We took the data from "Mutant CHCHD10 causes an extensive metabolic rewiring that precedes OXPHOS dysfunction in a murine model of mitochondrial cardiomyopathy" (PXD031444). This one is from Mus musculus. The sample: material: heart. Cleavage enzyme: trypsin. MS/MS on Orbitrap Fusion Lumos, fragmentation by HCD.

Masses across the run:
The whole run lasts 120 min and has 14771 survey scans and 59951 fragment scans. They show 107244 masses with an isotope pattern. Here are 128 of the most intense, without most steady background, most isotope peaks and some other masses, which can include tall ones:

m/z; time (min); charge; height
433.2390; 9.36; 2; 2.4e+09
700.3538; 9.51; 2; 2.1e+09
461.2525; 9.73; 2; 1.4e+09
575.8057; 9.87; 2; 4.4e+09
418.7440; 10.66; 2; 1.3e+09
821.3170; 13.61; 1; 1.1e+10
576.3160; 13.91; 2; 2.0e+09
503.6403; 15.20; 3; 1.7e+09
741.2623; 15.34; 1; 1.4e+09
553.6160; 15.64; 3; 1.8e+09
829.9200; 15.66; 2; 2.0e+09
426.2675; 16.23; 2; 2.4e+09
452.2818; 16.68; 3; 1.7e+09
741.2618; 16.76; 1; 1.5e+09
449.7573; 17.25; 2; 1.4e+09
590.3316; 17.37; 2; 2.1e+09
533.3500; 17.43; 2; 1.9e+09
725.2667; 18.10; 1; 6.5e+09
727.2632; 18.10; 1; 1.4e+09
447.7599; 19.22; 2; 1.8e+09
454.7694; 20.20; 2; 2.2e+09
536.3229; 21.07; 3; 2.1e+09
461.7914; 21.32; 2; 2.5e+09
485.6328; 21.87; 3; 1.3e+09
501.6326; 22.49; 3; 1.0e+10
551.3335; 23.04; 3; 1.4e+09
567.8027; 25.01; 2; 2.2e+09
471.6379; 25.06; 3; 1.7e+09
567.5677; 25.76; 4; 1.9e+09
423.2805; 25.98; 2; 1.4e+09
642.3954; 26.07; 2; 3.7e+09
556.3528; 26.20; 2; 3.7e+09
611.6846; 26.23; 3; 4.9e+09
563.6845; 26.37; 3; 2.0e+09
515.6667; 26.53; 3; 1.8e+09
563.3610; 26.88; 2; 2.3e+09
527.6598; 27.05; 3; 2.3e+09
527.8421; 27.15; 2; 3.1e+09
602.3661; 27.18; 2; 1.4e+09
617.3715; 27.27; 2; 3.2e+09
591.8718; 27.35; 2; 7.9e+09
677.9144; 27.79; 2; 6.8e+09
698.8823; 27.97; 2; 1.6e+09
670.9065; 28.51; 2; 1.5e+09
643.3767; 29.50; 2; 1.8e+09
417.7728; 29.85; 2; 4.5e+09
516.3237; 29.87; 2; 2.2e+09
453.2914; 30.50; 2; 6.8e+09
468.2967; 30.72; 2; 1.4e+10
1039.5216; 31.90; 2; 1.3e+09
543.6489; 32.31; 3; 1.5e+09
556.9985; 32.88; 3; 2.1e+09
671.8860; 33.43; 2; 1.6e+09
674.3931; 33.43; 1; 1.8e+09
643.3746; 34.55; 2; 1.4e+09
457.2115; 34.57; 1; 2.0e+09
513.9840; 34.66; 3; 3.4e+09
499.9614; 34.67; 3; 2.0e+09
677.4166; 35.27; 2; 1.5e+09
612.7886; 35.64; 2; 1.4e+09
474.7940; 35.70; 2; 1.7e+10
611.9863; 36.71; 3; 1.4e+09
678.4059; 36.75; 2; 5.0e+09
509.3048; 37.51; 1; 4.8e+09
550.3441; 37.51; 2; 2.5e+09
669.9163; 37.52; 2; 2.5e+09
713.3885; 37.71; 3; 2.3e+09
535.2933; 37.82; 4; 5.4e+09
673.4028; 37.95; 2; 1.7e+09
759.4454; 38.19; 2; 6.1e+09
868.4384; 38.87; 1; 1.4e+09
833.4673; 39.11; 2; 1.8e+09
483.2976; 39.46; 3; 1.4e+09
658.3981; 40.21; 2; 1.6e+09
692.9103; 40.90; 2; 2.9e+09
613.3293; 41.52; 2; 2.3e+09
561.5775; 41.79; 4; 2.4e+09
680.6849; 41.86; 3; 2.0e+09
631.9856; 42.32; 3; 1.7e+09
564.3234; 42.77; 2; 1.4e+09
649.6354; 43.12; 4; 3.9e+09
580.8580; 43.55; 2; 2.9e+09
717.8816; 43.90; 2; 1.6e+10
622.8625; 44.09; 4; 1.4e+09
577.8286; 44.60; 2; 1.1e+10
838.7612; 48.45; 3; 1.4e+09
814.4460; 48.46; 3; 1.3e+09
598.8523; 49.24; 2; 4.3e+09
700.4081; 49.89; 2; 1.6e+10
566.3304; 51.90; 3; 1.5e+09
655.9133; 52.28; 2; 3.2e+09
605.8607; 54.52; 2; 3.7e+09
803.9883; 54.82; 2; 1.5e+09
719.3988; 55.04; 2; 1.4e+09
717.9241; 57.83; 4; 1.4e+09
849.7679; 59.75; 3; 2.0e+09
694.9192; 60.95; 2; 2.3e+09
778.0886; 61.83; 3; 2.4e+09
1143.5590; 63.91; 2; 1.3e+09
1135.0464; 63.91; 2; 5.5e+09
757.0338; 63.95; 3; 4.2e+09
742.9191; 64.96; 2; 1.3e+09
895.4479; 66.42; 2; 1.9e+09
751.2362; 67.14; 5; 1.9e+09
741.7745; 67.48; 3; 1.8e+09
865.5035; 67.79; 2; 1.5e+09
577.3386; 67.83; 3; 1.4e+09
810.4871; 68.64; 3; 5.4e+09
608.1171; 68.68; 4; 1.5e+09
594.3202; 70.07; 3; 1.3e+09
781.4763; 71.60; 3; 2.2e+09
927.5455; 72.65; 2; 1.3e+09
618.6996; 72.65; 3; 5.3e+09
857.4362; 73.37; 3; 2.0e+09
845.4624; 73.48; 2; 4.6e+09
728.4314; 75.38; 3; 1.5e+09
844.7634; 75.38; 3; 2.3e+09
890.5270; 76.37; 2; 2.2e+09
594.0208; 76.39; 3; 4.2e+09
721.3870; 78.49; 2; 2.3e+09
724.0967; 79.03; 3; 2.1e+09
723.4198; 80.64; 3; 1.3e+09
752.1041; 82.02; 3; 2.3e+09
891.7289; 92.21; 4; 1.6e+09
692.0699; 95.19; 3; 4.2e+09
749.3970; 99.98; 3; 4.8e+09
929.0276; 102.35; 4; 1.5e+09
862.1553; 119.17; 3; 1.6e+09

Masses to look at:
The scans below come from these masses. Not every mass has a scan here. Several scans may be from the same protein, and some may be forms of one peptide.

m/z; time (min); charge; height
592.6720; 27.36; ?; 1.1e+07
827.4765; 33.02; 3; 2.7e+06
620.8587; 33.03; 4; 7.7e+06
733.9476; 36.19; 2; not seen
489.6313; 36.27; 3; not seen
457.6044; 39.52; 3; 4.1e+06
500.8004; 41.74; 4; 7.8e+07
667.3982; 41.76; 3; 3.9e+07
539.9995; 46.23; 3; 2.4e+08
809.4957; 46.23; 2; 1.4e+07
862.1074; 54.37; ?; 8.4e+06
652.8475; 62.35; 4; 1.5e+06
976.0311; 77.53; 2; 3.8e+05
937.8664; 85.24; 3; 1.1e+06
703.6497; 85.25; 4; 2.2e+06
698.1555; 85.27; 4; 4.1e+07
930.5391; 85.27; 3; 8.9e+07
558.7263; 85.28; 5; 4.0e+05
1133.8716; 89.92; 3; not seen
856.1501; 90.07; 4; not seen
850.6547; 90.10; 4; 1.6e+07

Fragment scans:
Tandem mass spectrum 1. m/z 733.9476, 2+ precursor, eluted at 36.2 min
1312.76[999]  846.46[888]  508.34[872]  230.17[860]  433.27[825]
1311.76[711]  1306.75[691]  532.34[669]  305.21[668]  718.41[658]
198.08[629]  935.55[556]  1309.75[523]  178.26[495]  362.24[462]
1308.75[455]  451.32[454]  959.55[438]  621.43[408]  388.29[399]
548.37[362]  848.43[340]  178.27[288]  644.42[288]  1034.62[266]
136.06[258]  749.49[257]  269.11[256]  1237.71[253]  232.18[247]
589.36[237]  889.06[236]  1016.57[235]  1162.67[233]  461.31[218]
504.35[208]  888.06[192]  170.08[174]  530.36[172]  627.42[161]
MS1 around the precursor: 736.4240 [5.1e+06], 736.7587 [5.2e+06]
Marked peaks: 305.21 [cleaved tag]; 362.24 [b_1]; 433.27 [b_2]; 451.32 [y_1]; 504.35 [a_3]; 508.34 [y_2]; 532.34 [b_3]; 589.36 [b_4]; 621.43 [y_3]; 718.41 [b_5]; 749.49 [y_4]; 846.46 [b_6]; 935.55 [y_6]; 959.55 [b_7]; 1016.57 [b_8]; 1034.62 [y_7]
Rank 1: (tmtpro)-GAVGEQLGK(tmtpro), confident

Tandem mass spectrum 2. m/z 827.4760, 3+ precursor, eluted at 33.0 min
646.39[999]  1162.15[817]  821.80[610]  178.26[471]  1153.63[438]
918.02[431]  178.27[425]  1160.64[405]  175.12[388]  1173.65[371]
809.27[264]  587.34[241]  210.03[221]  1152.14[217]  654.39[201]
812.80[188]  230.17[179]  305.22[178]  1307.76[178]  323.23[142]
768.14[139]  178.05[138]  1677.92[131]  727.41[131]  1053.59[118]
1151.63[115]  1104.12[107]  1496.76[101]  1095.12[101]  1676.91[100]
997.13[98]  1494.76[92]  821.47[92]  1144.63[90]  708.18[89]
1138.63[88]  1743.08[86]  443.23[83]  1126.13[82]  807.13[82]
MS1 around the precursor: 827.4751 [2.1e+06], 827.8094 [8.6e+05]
Marked peaks: 175.12 [y_1]; 305.22 [cleaved tag]; 587.34 [b_8²⁺]; 646.39 [y_6]; 654.39 [y_9²⁺]; 821.47 [prec-H2O³⁺]; 821.80 [prec-NH3³⁺]; 918.02 [b_11²⁺]; 1053.59 [b_14²⁺]; 1095.12 [b_15-H2O²⁺]; 1104.12 [b_15²⁺]; 1144.63 [b_16-H2O²⁺]; 1173.65 [b_8]; 1307.76 [y_9]
Rank 1: (tmtpro)-TARPNITDNK(tmtpro)DGTITVR, fairly confident

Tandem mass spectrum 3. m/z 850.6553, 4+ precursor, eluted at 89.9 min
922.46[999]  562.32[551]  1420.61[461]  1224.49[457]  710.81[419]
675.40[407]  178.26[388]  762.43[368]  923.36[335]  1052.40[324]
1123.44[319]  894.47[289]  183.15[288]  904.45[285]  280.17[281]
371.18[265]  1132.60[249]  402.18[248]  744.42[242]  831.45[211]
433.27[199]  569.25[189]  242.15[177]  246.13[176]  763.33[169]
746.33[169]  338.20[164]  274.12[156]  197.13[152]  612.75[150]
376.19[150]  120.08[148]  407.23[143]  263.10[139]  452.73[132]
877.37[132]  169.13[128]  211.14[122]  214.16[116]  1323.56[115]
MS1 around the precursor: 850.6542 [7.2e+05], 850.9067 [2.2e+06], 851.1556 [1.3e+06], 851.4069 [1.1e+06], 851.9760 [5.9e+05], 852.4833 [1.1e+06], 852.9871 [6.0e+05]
Marked peaks: 120.08 [imm F]; 169.13 [PV-CO internal]; 183.15 [PL-CO internal]; 197.13 [PV internal]; 211.14 [PL internal]; 214.16 [LQ-CO internal]; 242.15 [LQ internal]; 246.13 [LC(cam)-CO internal]; 263.10 [FD internal]; 274.12 [LC(cam) internal]; 371.18 [C(cam)PL internal]; 376.19 [LFD internal]; 402.18 [C(cam)LQ internal]; 433.27 [b_1]; 562.32 [b_2]; 569.25 [y_4]; 612.75 [y_10²⁺]; 675.40 [b_3]; 710.81 [y_12²⁺]; 744.42 [b_4-H2O]; 746.33 [y_13²⁺]; 762.43 [b_4]; 763.33 [y_6]; 877.37 [y_15²⁺]; 894.47 [a_5]; 904.45 [b_5-H2O]; 922.46 [b_5]; 923.36 [y_7]; 1052.40 [y_8]; 1123.44 [y_9]; 1132.60 [b_7]; 1224.49 [y_10]; 1323.56 [y_11]; 1420.61 [y_12]
Rank 1: (tmtpro)-QELSC(cam)PLC(cam)LQLFDAPVTAEC(cam)GHSFC(cam)R, confident

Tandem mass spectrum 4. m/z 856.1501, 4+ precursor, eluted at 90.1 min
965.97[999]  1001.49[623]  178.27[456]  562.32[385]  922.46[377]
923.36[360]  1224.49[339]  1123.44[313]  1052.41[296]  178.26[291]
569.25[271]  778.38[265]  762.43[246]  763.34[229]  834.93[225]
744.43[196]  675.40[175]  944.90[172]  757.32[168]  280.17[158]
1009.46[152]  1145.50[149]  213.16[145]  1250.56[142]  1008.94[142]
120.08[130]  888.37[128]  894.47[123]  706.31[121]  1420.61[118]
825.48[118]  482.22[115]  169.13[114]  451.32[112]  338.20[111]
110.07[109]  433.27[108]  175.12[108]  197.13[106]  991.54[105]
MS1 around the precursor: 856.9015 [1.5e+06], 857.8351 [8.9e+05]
Against scan 3, this peptide measures about 21.98 Da heavier. Recurring here: scan 3's b_5, y_4, y_6, y_7, y_8, y_9, y_10 and y_12. Moved by the same mass, divided by the ion's charge: scan 3's y_15²⁺ to 888.37.
Marked peaks: 110.07 [imm H]; 120.08 [imm F]; 169.13 [PV-CO internal]; 175.12 [y_1]; 197.13 [PV internal]; 433.27 [b_1]; 482.22 [y_3]; 562.32 [b_2]; 569.25 [y_4]; 675.40 [b_3]; 706.31 [y_5]; 744.43 [b_4-H2O]; 762.43 [b_4]; 763.34 [y_6]; 888.37 [y_15²⁺]; 894.47 [a_5]; 922.46 [b_5]; 923.36 [y_7]; 1008.94 [y_17²⁺]; 1052.41 [y_8]; 1123.44 [y_9]; 1145.50 [y_19²⁺]; 1224.49 [y_10]; 1250.56 [y_21²⁺]; 1420.61 [y_12]
Rank 1: (tmtpro)-QELSC(cam)PLC(cam)LQLFDAPVTAEC(cam)GHSFC(cam)R with a sodium ion in place of a proton (+21.982 Da) (unlocalised), fairly confident

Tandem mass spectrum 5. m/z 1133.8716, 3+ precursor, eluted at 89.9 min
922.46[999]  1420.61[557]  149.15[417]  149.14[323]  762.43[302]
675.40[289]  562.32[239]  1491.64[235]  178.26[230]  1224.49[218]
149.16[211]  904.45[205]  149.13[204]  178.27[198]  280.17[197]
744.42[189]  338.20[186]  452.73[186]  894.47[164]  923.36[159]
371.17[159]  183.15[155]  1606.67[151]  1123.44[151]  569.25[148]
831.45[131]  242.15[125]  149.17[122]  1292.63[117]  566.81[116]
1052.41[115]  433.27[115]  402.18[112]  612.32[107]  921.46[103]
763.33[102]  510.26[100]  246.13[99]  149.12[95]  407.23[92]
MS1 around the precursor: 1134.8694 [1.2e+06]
The same neutral mass as scan 3, in a different charge state and at about the same time. Recurring here: scan 3's b_5, y_4, y_6, y_7, y_8, y_9, y_10 and y_12.
Marked peaks: 242.15 [LQ internal]; 371.17 [C(cam)PL internal]; 402.18 [C(cam)LQ internal]; 433.27 [b_1]; 562.32 [b_2]; 569.25 [y_4]; 612.32 [PLC(cam)LQ internal]; 675.40 [b_3]; 744.42 [b_4-H2O]; 762.43 [b_4]; 763.33 [y_6]; 894.47 [a_5]; 904.45 [b_5-H2O]; 922.46 [b_5]; 923.36 [y_7]; 1052.41 [y_8]; 1123.44 [y_9]; 1224.49 [y_10]; 1292.63 [b_8]; 1420.61 [y_12]; 1491.64 [y_13]; 1606.67 [y_14]
Rank 1: (tmtpro)-QELSC(cam)PLC(cam)LQLFDAPVTAEC(cam)GHSFC(cam)R, confident

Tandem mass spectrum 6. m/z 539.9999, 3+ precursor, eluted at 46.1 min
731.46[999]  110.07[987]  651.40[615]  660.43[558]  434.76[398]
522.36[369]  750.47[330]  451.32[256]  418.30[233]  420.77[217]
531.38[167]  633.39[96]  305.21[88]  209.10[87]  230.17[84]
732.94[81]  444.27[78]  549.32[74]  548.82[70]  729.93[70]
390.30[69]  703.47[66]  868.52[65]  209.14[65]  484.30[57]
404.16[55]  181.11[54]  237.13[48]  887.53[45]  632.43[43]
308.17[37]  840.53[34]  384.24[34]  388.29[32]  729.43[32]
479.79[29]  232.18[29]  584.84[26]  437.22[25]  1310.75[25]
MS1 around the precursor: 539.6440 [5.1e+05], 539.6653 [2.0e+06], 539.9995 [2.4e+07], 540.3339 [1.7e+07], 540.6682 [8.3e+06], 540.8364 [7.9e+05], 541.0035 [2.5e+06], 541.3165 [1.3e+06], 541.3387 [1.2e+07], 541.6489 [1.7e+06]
Marked peaks: 110.07 [imm H]; 181.11 [AH-CO internal]; 209.10 [AH internal]; 209.14 [HV-CO internal]; 237.13 [HV internal]; 305.21 [cleaved tag]; 308.17 [AHV internal]; 390.30 [a_1]; 418.30 [b_1]; 434.76 [b_5²⁺]; 437.22 [EAHV internal]; 444.27 [y_5²⁺]; 451.32 [y_1]; 479.79 [y_6²⁺]; 484.30 [b_6²⁺]; 522.36 [y_2]; 531.38 [b_2]; 548.82 [b_7²⁺]; 549.32 [b_7²⁺+i]; 632.43 [a_3]; 633.39 [y_3-H2O]; 651.40 [y_3]; 660.43 [b_3]; 703.47 [a_4]; 731.46 [b_4]; 750.47 [y_4]; 840.53 [a_5]; 868.52 [b_5]; 887.53 [y_5]
Rank 1: (tmtpro)-ILEAHVEAK(tmtpro), confident

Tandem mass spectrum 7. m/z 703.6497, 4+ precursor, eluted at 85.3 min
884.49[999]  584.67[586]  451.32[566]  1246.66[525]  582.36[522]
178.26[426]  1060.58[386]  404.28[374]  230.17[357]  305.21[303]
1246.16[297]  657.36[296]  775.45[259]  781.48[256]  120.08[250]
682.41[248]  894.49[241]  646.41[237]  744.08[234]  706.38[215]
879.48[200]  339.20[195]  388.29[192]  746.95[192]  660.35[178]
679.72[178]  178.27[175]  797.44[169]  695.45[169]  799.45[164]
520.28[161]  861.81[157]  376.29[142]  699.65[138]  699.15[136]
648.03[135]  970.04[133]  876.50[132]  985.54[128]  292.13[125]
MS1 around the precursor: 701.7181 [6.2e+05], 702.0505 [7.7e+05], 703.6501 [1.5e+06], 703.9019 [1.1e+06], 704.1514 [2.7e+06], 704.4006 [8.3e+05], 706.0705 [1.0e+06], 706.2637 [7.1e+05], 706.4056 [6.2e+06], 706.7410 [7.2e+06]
Marked peaks: 120.08 [imm F]; 305.21 [cleaved tag]; 376.29 [a_1]; 404.28 [b_1]; 451.32 [y_1]; 582.36 [y_2]; 584.67 [y_9³⁺]; 646.41 [b_3]; 660.35 [y_8²⁺]; 679.72 [y_12³⁺]; 695.45 [y_3]; 699.15 [prec-H2O⁴⁺]; 746.95 [b_8²⁺]; 775.45 [b_4]; 876.50 [y_9²⁺]; 985.54 [b_12²⁺]; 1060.58 [b_7]
Rank 1: (tmtpro)-VLEEVADK(tmtpro)PQTEFLMK(tmtpro) + a sodium ion in place of a proton (+21.982 Da) (site open), fairly confident

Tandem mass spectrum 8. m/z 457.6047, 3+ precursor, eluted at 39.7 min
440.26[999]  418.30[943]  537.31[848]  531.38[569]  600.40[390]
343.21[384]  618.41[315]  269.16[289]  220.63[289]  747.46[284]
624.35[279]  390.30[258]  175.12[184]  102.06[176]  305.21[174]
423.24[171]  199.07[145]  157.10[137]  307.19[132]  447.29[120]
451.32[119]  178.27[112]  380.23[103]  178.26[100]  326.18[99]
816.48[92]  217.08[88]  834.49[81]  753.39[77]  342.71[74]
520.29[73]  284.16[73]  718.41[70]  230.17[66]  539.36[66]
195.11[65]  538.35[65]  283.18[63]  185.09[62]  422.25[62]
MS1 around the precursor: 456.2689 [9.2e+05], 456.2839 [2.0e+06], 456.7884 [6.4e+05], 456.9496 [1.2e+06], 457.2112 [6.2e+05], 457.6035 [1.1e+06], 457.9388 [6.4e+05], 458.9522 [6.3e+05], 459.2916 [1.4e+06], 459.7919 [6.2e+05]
Marked peaks: 102.06 [imm E]; 157.10 [SP-CO internal]; 175.12 [y_1]; 185.09 [SP internal]; 195.11 [PP internal]; 199.07 [SE-H2O internal]; 217.08 [SE internal]; 220.63 [y_4²⁺]; 269.16 [y_5²⁺]; 305.21 [cleaved tag]; 326.18 [y_3-NH3]; 343.21 [y_3]; 390.30 [a_1]; 418.30 [b_1]; 422.25 [y_4-H2O]; 423.24 [y_4-NH3]; 440.26 [y_4]; 520.29 [y_5-NH3]; 531.38 [b_2]; 537.31 [y_5]; 600.40 [b_3-H2O]; 618.41 [b_3]; 624.35 [y_6]; 747.46 [b_4]; 753.39 [y_7]; 816.48 [b_5-H2O]; 834.49 [b_5]
Rank 1: (tmtpro)-ILSESPPPAR, confident

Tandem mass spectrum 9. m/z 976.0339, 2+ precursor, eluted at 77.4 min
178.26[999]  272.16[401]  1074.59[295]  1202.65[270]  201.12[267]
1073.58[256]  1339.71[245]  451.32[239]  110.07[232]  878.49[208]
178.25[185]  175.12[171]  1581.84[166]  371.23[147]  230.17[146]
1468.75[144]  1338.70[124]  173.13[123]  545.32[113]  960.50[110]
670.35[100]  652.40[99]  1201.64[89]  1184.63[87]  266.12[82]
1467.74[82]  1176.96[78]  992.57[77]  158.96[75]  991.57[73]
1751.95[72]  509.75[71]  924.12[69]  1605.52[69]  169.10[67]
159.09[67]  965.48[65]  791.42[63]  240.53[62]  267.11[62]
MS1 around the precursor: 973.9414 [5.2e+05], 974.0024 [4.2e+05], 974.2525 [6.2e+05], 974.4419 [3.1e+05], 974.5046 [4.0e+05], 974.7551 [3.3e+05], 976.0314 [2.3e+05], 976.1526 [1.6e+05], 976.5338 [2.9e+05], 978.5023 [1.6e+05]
Marked peaks: 110.07 [imm H]; 173.13 [a_2]; 175.12 [y_1]; 201.12 [b_2]; 266.12 [HQ internal]; 267.11 [EH internal]; 272.16 [b_3]; 371.23 [b_4]; 960.50 [y_8]; 991.57 [b_9]; 992.57 [b_9+i]; 1073.58 [y_9]; 1074.59 [y_9+i]; 1201.64 [y_10]; 1202.65 [b_11-NH3]; 1338.70 [y_11]; 1467.74 [y_12]; 1468.75 [y_12+i]
Rank 1: TVAVLEHQLVEVEETVR, confident

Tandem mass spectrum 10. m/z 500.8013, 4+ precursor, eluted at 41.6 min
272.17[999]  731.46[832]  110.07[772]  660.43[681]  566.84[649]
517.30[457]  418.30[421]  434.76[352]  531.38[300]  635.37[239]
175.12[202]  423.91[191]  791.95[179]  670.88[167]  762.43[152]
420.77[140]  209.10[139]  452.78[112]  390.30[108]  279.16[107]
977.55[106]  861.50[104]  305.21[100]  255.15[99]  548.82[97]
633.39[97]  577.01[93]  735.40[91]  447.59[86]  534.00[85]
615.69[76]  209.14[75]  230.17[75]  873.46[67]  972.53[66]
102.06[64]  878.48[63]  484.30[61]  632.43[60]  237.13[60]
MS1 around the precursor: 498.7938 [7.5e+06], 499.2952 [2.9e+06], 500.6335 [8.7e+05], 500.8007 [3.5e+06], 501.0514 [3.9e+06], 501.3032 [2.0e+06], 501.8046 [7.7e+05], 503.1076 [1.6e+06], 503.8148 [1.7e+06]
Relative to scan 6, the neutral mass is about 382.20 Da heavier. The peaks in common include scan 6's b_1, b_2, b_3, b_4, b_5²⁺, b_6²⁺ and b_7²⁺. Shifted by that mass, divided by the ion's charge: that scan's y_5²⁺ to 635.37 (y_8²⁺ here), y_6²⁺ to 670.88 (y_9²⁺ here).
Marked peaks: 102.06 [imm E]; 110.07 [imm H]; 175.12 [y_1]; 209.10 [AH internal]; 209.14 [HV-CO internal]; 237.13 [HV internal]; 255.15 [y_2-NH3]; 272.17 [y_2]; 305.21 [cleaved tag]; 390.30 [a_1]; 418.30 [b_1]; 423.91 [y_8³⁺]; 434.76 [b_5²⁺]; 447.59 [y_9³⁺]; 452.78 [y_5²⁺]; 484.30 [b_6²⁺]; 517.30 [y_6²⁺]; 531.38 [b_2]; 534.00 [b_9³⁺]; 548.82 [b_7²⁺]; 566.84 [y_7²⁺]; 577.01 [b_10³⁺]; 632.43 [a_3]; 633.39 [EAK(tmtpro) internal]; 635.37 [y_8²⁺]; 660.43 [b_3]; 670.88 [y_9²⁺]; 731.46 [b_4]; 735.40 [y_10²⁺]; 762.43 [EAK(tmtpro)E internal]; 791.95 [y_11²⁺]
Rank 1: (tmtpro)-ILEAHVEAK(tmtpro)EPR, confident

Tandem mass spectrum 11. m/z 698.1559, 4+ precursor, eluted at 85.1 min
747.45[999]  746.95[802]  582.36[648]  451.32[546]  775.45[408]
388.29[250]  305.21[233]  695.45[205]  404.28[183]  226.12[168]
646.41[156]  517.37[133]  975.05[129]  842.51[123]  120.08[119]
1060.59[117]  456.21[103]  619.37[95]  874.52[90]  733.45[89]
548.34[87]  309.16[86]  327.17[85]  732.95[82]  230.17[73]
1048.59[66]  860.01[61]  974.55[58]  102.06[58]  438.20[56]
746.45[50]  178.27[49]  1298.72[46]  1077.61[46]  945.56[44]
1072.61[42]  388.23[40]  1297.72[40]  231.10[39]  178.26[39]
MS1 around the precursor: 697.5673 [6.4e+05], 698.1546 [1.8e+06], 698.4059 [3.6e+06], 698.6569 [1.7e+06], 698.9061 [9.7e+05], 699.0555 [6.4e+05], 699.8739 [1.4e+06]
Against scan 7, the neutral mass is about 21.98 Da lighter. The peaks in common include scan 7's b_1, b_3, b_4, b_7, b_8²⁺, y_1, y_2 and y_3. Shifted by that mass, divided by the ion's charge: that scan's b_12²⁺ to 974.55.
Marked peaks: 102.06 [imm E]; 120.08 [imm F]; 226.12 [PQ internal]; 231.10 [TE internal]; 305.21 [cleaved tag]; 309.16 [PQT-H2O internal]; 327.17 [PQT internal]; 404.28 [b_1]; 451.32 [y_1]; 456.21 [PQTE internal]; 517.37 [b_2]; 548.34 [DK(tmtpro) internal]; 582.36 [y_2]; 619.37 [ADK(tmtpro) internal]; 646.41 [b_3]; 695.45 [y_3]; 746.95 [b_8²⁺]; 747.45 [b_8²⁺+i]; 775.45 [b_4]; 842.51 [y_4]; 874.52 [b_5]; 945.56 [b_6]; 974.55 [b_12²⁺]; 975.05 [b_12²⁺+i]; 1060.59 [b_7]; 1072.61 [y_6]; 1297.72 [y_8]; 1298.72 [y_8+i]
Rank 1: (tmtpro)-VLEEVADK(tmtpro)PQTEFLMK(tmtpro), confident

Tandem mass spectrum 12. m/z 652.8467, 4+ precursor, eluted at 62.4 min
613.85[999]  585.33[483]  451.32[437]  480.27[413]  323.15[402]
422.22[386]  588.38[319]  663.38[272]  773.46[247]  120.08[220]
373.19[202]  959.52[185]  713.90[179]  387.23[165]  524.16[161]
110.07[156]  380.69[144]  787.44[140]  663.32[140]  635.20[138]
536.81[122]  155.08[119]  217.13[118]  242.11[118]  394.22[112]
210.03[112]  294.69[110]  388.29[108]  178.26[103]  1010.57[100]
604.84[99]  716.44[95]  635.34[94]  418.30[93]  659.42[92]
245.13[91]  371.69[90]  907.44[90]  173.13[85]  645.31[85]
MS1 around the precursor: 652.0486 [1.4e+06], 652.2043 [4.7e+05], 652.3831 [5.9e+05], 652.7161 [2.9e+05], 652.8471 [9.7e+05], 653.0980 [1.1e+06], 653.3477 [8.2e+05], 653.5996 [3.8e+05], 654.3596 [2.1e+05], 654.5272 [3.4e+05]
Marked peaks: 110.07 [imm H]; 120.08 [imm F]; 155.08 [PG internal]; 217.13 [PF-CO internal]; 242.11 [PGS internal]; 245.13 [PF internal]; 294.69 [y_2²⁺]; 323.15 [b_3]; 371.69 [b_8-H2O²⁺]; 373.19 [PFQ internal]; 380.69 [b_8²⁺]; 387.23 [y_5²⁺]; 394.22 [a_4]; 422.22 [b_4]; 451.32 [y_1]; 480.27 [y_7²⁺]; 536.81 [y_8²⁺]; 585.33 [y_9²⁺]; 588.38 [y_2]; 604.84 [y_10-H2O²⁺]; 613.85 [y_10²⁺]; 645.31 [b_7-H2O]; 659.42 [y_3]; 663.32 [b_7]; 663.38 [y_11²⁺]; 713.90 [y_12²⁺]; 716.44 [y_4]; 773.46 [y_5]; 787.44 [y_13²⁺]; 907.44 [b_9]; 959.52 [y_7]
Rank 1: GQHVPGSPFQFTVGPLGEGGAHK(tmtpro), confident

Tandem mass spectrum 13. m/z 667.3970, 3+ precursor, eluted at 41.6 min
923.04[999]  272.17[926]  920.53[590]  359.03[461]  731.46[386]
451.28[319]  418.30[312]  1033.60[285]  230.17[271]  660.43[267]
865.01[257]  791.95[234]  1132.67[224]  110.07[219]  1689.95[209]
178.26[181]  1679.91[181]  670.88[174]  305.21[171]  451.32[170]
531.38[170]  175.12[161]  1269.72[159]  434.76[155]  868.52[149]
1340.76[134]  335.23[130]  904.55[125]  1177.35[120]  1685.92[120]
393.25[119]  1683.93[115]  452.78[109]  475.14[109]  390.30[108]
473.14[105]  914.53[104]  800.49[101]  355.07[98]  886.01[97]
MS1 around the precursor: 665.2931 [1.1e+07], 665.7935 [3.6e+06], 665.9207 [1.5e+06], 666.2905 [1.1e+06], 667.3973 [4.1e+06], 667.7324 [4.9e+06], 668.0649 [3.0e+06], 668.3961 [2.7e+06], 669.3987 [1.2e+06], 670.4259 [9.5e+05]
Same neutral mass as scan 10, at another charge and at about the same time. Shared peaks include that scan's b_3, b_4, b_5²⁺, y_1, y_2, y_5²⁺, y_9²⁺ and y_11²⁺.
Marked peaks: 110.07 [imm H]; 175.12 [y_1]; 272.17 [y_2]; 305.21 [cleaved tag]; 390.30 [a_1]; 418.30 [b_1]; 434.76 [b_5²⁺]; 452.78 [y_5²⁺]; 531.38 [b_2]; 660.43 [b_3]; 670.88 [y_9²⁺]; 731.46 [b_4]; 791.95 [y_11²⁺]; 800.49 [b_9²⁺]; 865.01 [b_10²⁺]; 868.52 [b_5]; 904.55 [y_5]; 1033.60 [y_6]; 1132.67 [y_7]; 1269.72 [y_8]; 1340.76 [y_9]
Rank 1: (tmtpro)-ILEAHVEAK(tmtpro)EPR, confident

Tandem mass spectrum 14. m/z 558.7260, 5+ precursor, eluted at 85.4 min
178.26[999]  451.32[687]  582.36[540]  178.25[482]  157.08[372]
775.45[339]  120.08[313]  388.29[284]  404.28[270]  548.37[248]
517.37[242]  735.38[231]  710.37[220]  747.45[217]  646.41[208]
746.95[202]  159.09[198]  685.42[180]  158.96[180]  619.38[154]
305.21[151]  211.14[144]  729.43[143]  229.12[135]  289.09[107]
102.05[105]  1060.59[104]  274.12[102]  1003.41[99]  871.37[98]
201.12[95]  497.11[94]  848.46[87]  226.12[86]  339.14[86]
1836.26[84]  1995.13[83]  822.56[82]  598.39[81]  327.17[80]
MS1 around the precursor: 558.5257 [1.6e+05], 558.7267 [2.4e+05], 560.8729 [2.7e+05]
Same neutral mass as scan 11, at another charge and at about the same time. Recurring here: that scan's b_1, b_2, b_3, b_4, b_7, b_8²⁺, y_1 and y_2.
Marked peaks: 102.05 [imm E]; 120.08 [imm F]; 305.21 [cleaved tag]; 327.17 [PQT internal]; 404.28 [b_1]; 451.32 [y_1]; 517.37 [b_2]; 582.36 [y_2]; 619.38 [ADK(tmtpro) internal]; 646.41 [b_3]; 746.95 [b_8²⁺]; 747.45 [b_8²⁺+i]; 775.45 [b_4]; 1060.59 [b_7]
Rank 1: (tmtpro)-VLEEVADK(tmtpro)PQTEFLMK(tmtpro), confident

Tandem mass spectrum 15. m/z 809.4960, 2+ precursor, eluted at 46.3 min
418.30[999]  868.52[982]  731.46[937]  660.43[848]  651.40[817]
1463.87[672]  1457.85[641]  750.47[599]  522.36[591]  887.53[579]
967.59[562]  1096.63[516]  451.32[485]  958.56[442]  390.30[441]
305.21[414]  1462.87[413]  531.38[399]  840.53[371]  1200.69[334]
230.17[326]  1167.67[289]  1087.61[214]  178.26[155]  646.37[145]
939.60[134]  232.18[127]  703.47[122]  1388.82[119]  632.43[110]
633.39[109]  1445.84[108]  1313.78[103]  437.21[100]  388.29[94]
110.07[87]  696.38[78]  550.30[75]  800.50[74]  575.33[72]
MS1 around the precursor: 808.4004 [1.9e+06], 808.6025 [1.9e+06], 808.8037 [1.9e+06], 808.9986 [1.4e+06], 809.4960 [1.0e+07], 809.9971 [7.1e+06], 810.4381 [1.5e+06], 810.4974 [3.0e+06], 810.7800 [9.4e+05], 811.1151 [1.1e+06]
The same neutral mass as scan 6, in a different charge state and at about the same time. Recurring here: that scan's b_3, b_4, b_5, y_1, y_2, y_3, y_4 and y_5.
Marked peaks: 110.07 [imm H]; 305.21 [cleaved tag]; 390.30 [a_1]; 418.30 [b_1]; 437.21 [EAHV internal]; 451.32 [y_1]; 522.36 [y_2]; 531.38 [b_2]; 575.33 [b_8-H2O²⁺]; 632.43 [a_3]; 633.39 [y_3-H2O]; 651.40 [y_3]; 660.43 [b_3]; 703.47 [a_4]; 731.46 [b_4]; 750.47 [y_4]; 800.50 [prec-H2O²⁺]; 840.53 [a_5]; 868.52 [b_5]; 887.53 [y_5]; 939.60 [a_6]; 958.56 [y_6]; 967.59 [b_6]; 1087.61 [y_7]; 1096.63 [b_7]; 1167.67 [b_8]; 1200.69 [y_8]
Rank 1: (tmtpro)-ILEAHVEAK(tmtpro), confident

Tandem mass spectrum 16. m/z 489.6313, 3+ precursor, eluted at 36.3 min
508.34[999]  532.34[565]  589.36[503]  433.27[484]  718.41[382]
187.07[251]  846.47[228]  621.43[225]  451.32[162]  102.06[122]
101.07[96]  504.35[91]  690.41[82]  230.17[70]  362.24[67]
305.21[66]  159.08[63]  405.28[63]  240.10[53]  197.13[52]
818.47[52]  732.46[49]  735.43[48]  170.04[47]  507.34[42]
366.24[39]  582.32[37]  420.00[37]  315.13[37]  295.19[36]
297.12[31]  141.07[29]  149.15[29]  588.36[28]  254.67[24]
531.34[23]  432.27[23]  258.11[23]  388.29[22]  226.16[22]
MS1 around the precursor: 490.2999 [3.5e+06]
Same neutral mass as scan 1, at another charge and at about the same time. Recurring here: that scan's b_2, b_3, b_4, b_5, b_6, y_1, y_2 and y_3.
Marked peaks: 101.07 [imm Q]; 102.06 [imm E]; 159.08 [GE-CO internal]; 187.07 [GE internal]; 226.16 [y_1²⁺]; 240.10 [EQ-H2O internal]; 254.67 [y_2²⁺]; 258.11 [EQ internal]; 297.12 [GEQ-H2O internal]; 305.21 [cleaved tag]; 315.13 [GEQ internal]; 362.24 [b_1]; 405.28 [a_2]; 433.27 [b_2]; 451.32 [y_1]; 504.35 [a_3]; 508.34 [y_2]; 532.34 [b_3]; 589.36 [b_4]; 621.43 [y_3]; 690.41 [a_5]; 718.41 [b_5]; 732.46 [y_4-NH3]; 818.47 [a_6]; 846.47 [b_6]
Rank 1: (tmtpro)-GAVGEQLGK(tmtpro), confident

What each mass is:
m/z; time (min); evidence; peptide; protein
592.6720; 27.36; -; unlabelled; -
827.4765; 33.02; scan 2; (tmtpro)-TARPNITDNK(tmtpro)DGTITVR; Flnc
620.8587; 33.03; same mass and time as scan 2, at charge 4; (tmtpro)-TARPNITDNK(tmtpro)DGTITVR; Flnc
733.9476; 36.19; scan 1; (tmtpro)-GAVGEQLGK(tmtpro); Trim72
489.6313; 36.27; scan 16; (tmtpro)-GAVGEQLGK(tmtpro); Trim72
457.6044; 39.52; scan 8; (tmtpro)-ILSESPPPAR; Trim72
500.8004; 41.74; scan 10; (tmtpro)-ILEAHVEAK(tmtpro)EPR; Trim72
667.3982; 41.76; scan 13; (tmtpro)-ILEAHVEAK(tmtpro)EPR; Trim72
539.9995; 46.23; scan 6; (tmtpro)-ILEAHVEAK(tmtpro); Trim72
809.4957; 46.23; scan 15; (tmtpro)-ILEAHVEAK(tmtpro); Trim72
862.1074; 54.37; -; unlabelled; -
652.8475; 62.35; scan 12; GQHVPGSPFQFTVGPLGEGGAHK(tmtpro); Flnc (or a close relative)
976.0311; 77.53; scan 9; TVAVLEHQLVEVEETVR; Trim72
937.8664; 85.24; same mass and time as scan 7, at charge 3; (tmtpro)-VLEEVADK(tmtpro)PQTEFLMK(tmtpro) + a sodium ion in place of a proton (+21.982 Da) (site open); Trim72
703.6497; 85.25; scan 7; (tmtpro)-VLEEVADK(tmtpro)PQTEFLMK(tmtpro), carrying a sodium ion in place of a proton (+21.982 Da) at an undetermined site; Trim72
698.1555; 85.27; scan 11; (tmtpro)-VLEEVADK(tmtpro)PQTEFLMK(tmtpro); Trim72
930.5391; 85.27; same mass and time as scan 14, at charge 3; (tmtpro)-VLEEVADK(tmtpro)PQTEFLMK(tmtpro); Trim72
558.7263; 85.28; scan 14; (tmtpro)-VLEEVADK(tmtpro)PQTEFLMK(tmtpro); Trim72
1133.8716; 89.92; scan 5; (tmtpro)-QELSC(cam)PLC(cam)LQLFDAPVTAEC(cam)GHSFC(cam)R; Trim72
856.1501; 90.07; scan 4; (tmtpro)-QELSC(cam)PLC(cam)LQLFDAPVTAEC(cam)GHSFC(cam)R plus a sodium ion in place of a proton (+21.982 Da), site not determined; Trim72
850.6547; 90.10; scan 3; (tmtpro)-QELSC(cam)PLC(cam)LQLFDAPVTAEC(cam)GHSFC(cam)R; Trim72

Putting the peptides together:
- Scans 1, 3, 4, 5, 6, 7, 8, 9, 10, 11, 13, 14, 15 and 16: 7 peptides of Tripartite motif-containing protein 72 (Trim72, Q1XH17). These scans cover residues 10-35, 150-166, 170-178, 225-240, 251-260 and 390-401 of its 477 residues.
- Scans 2 and 12: 2 peptides of Filamin-C (Flnc, Q8VHX6). These scans cover residues 1810-1826 and 2295-2317 of its 2726 residues. 1 of the peptides could also come from a close relative.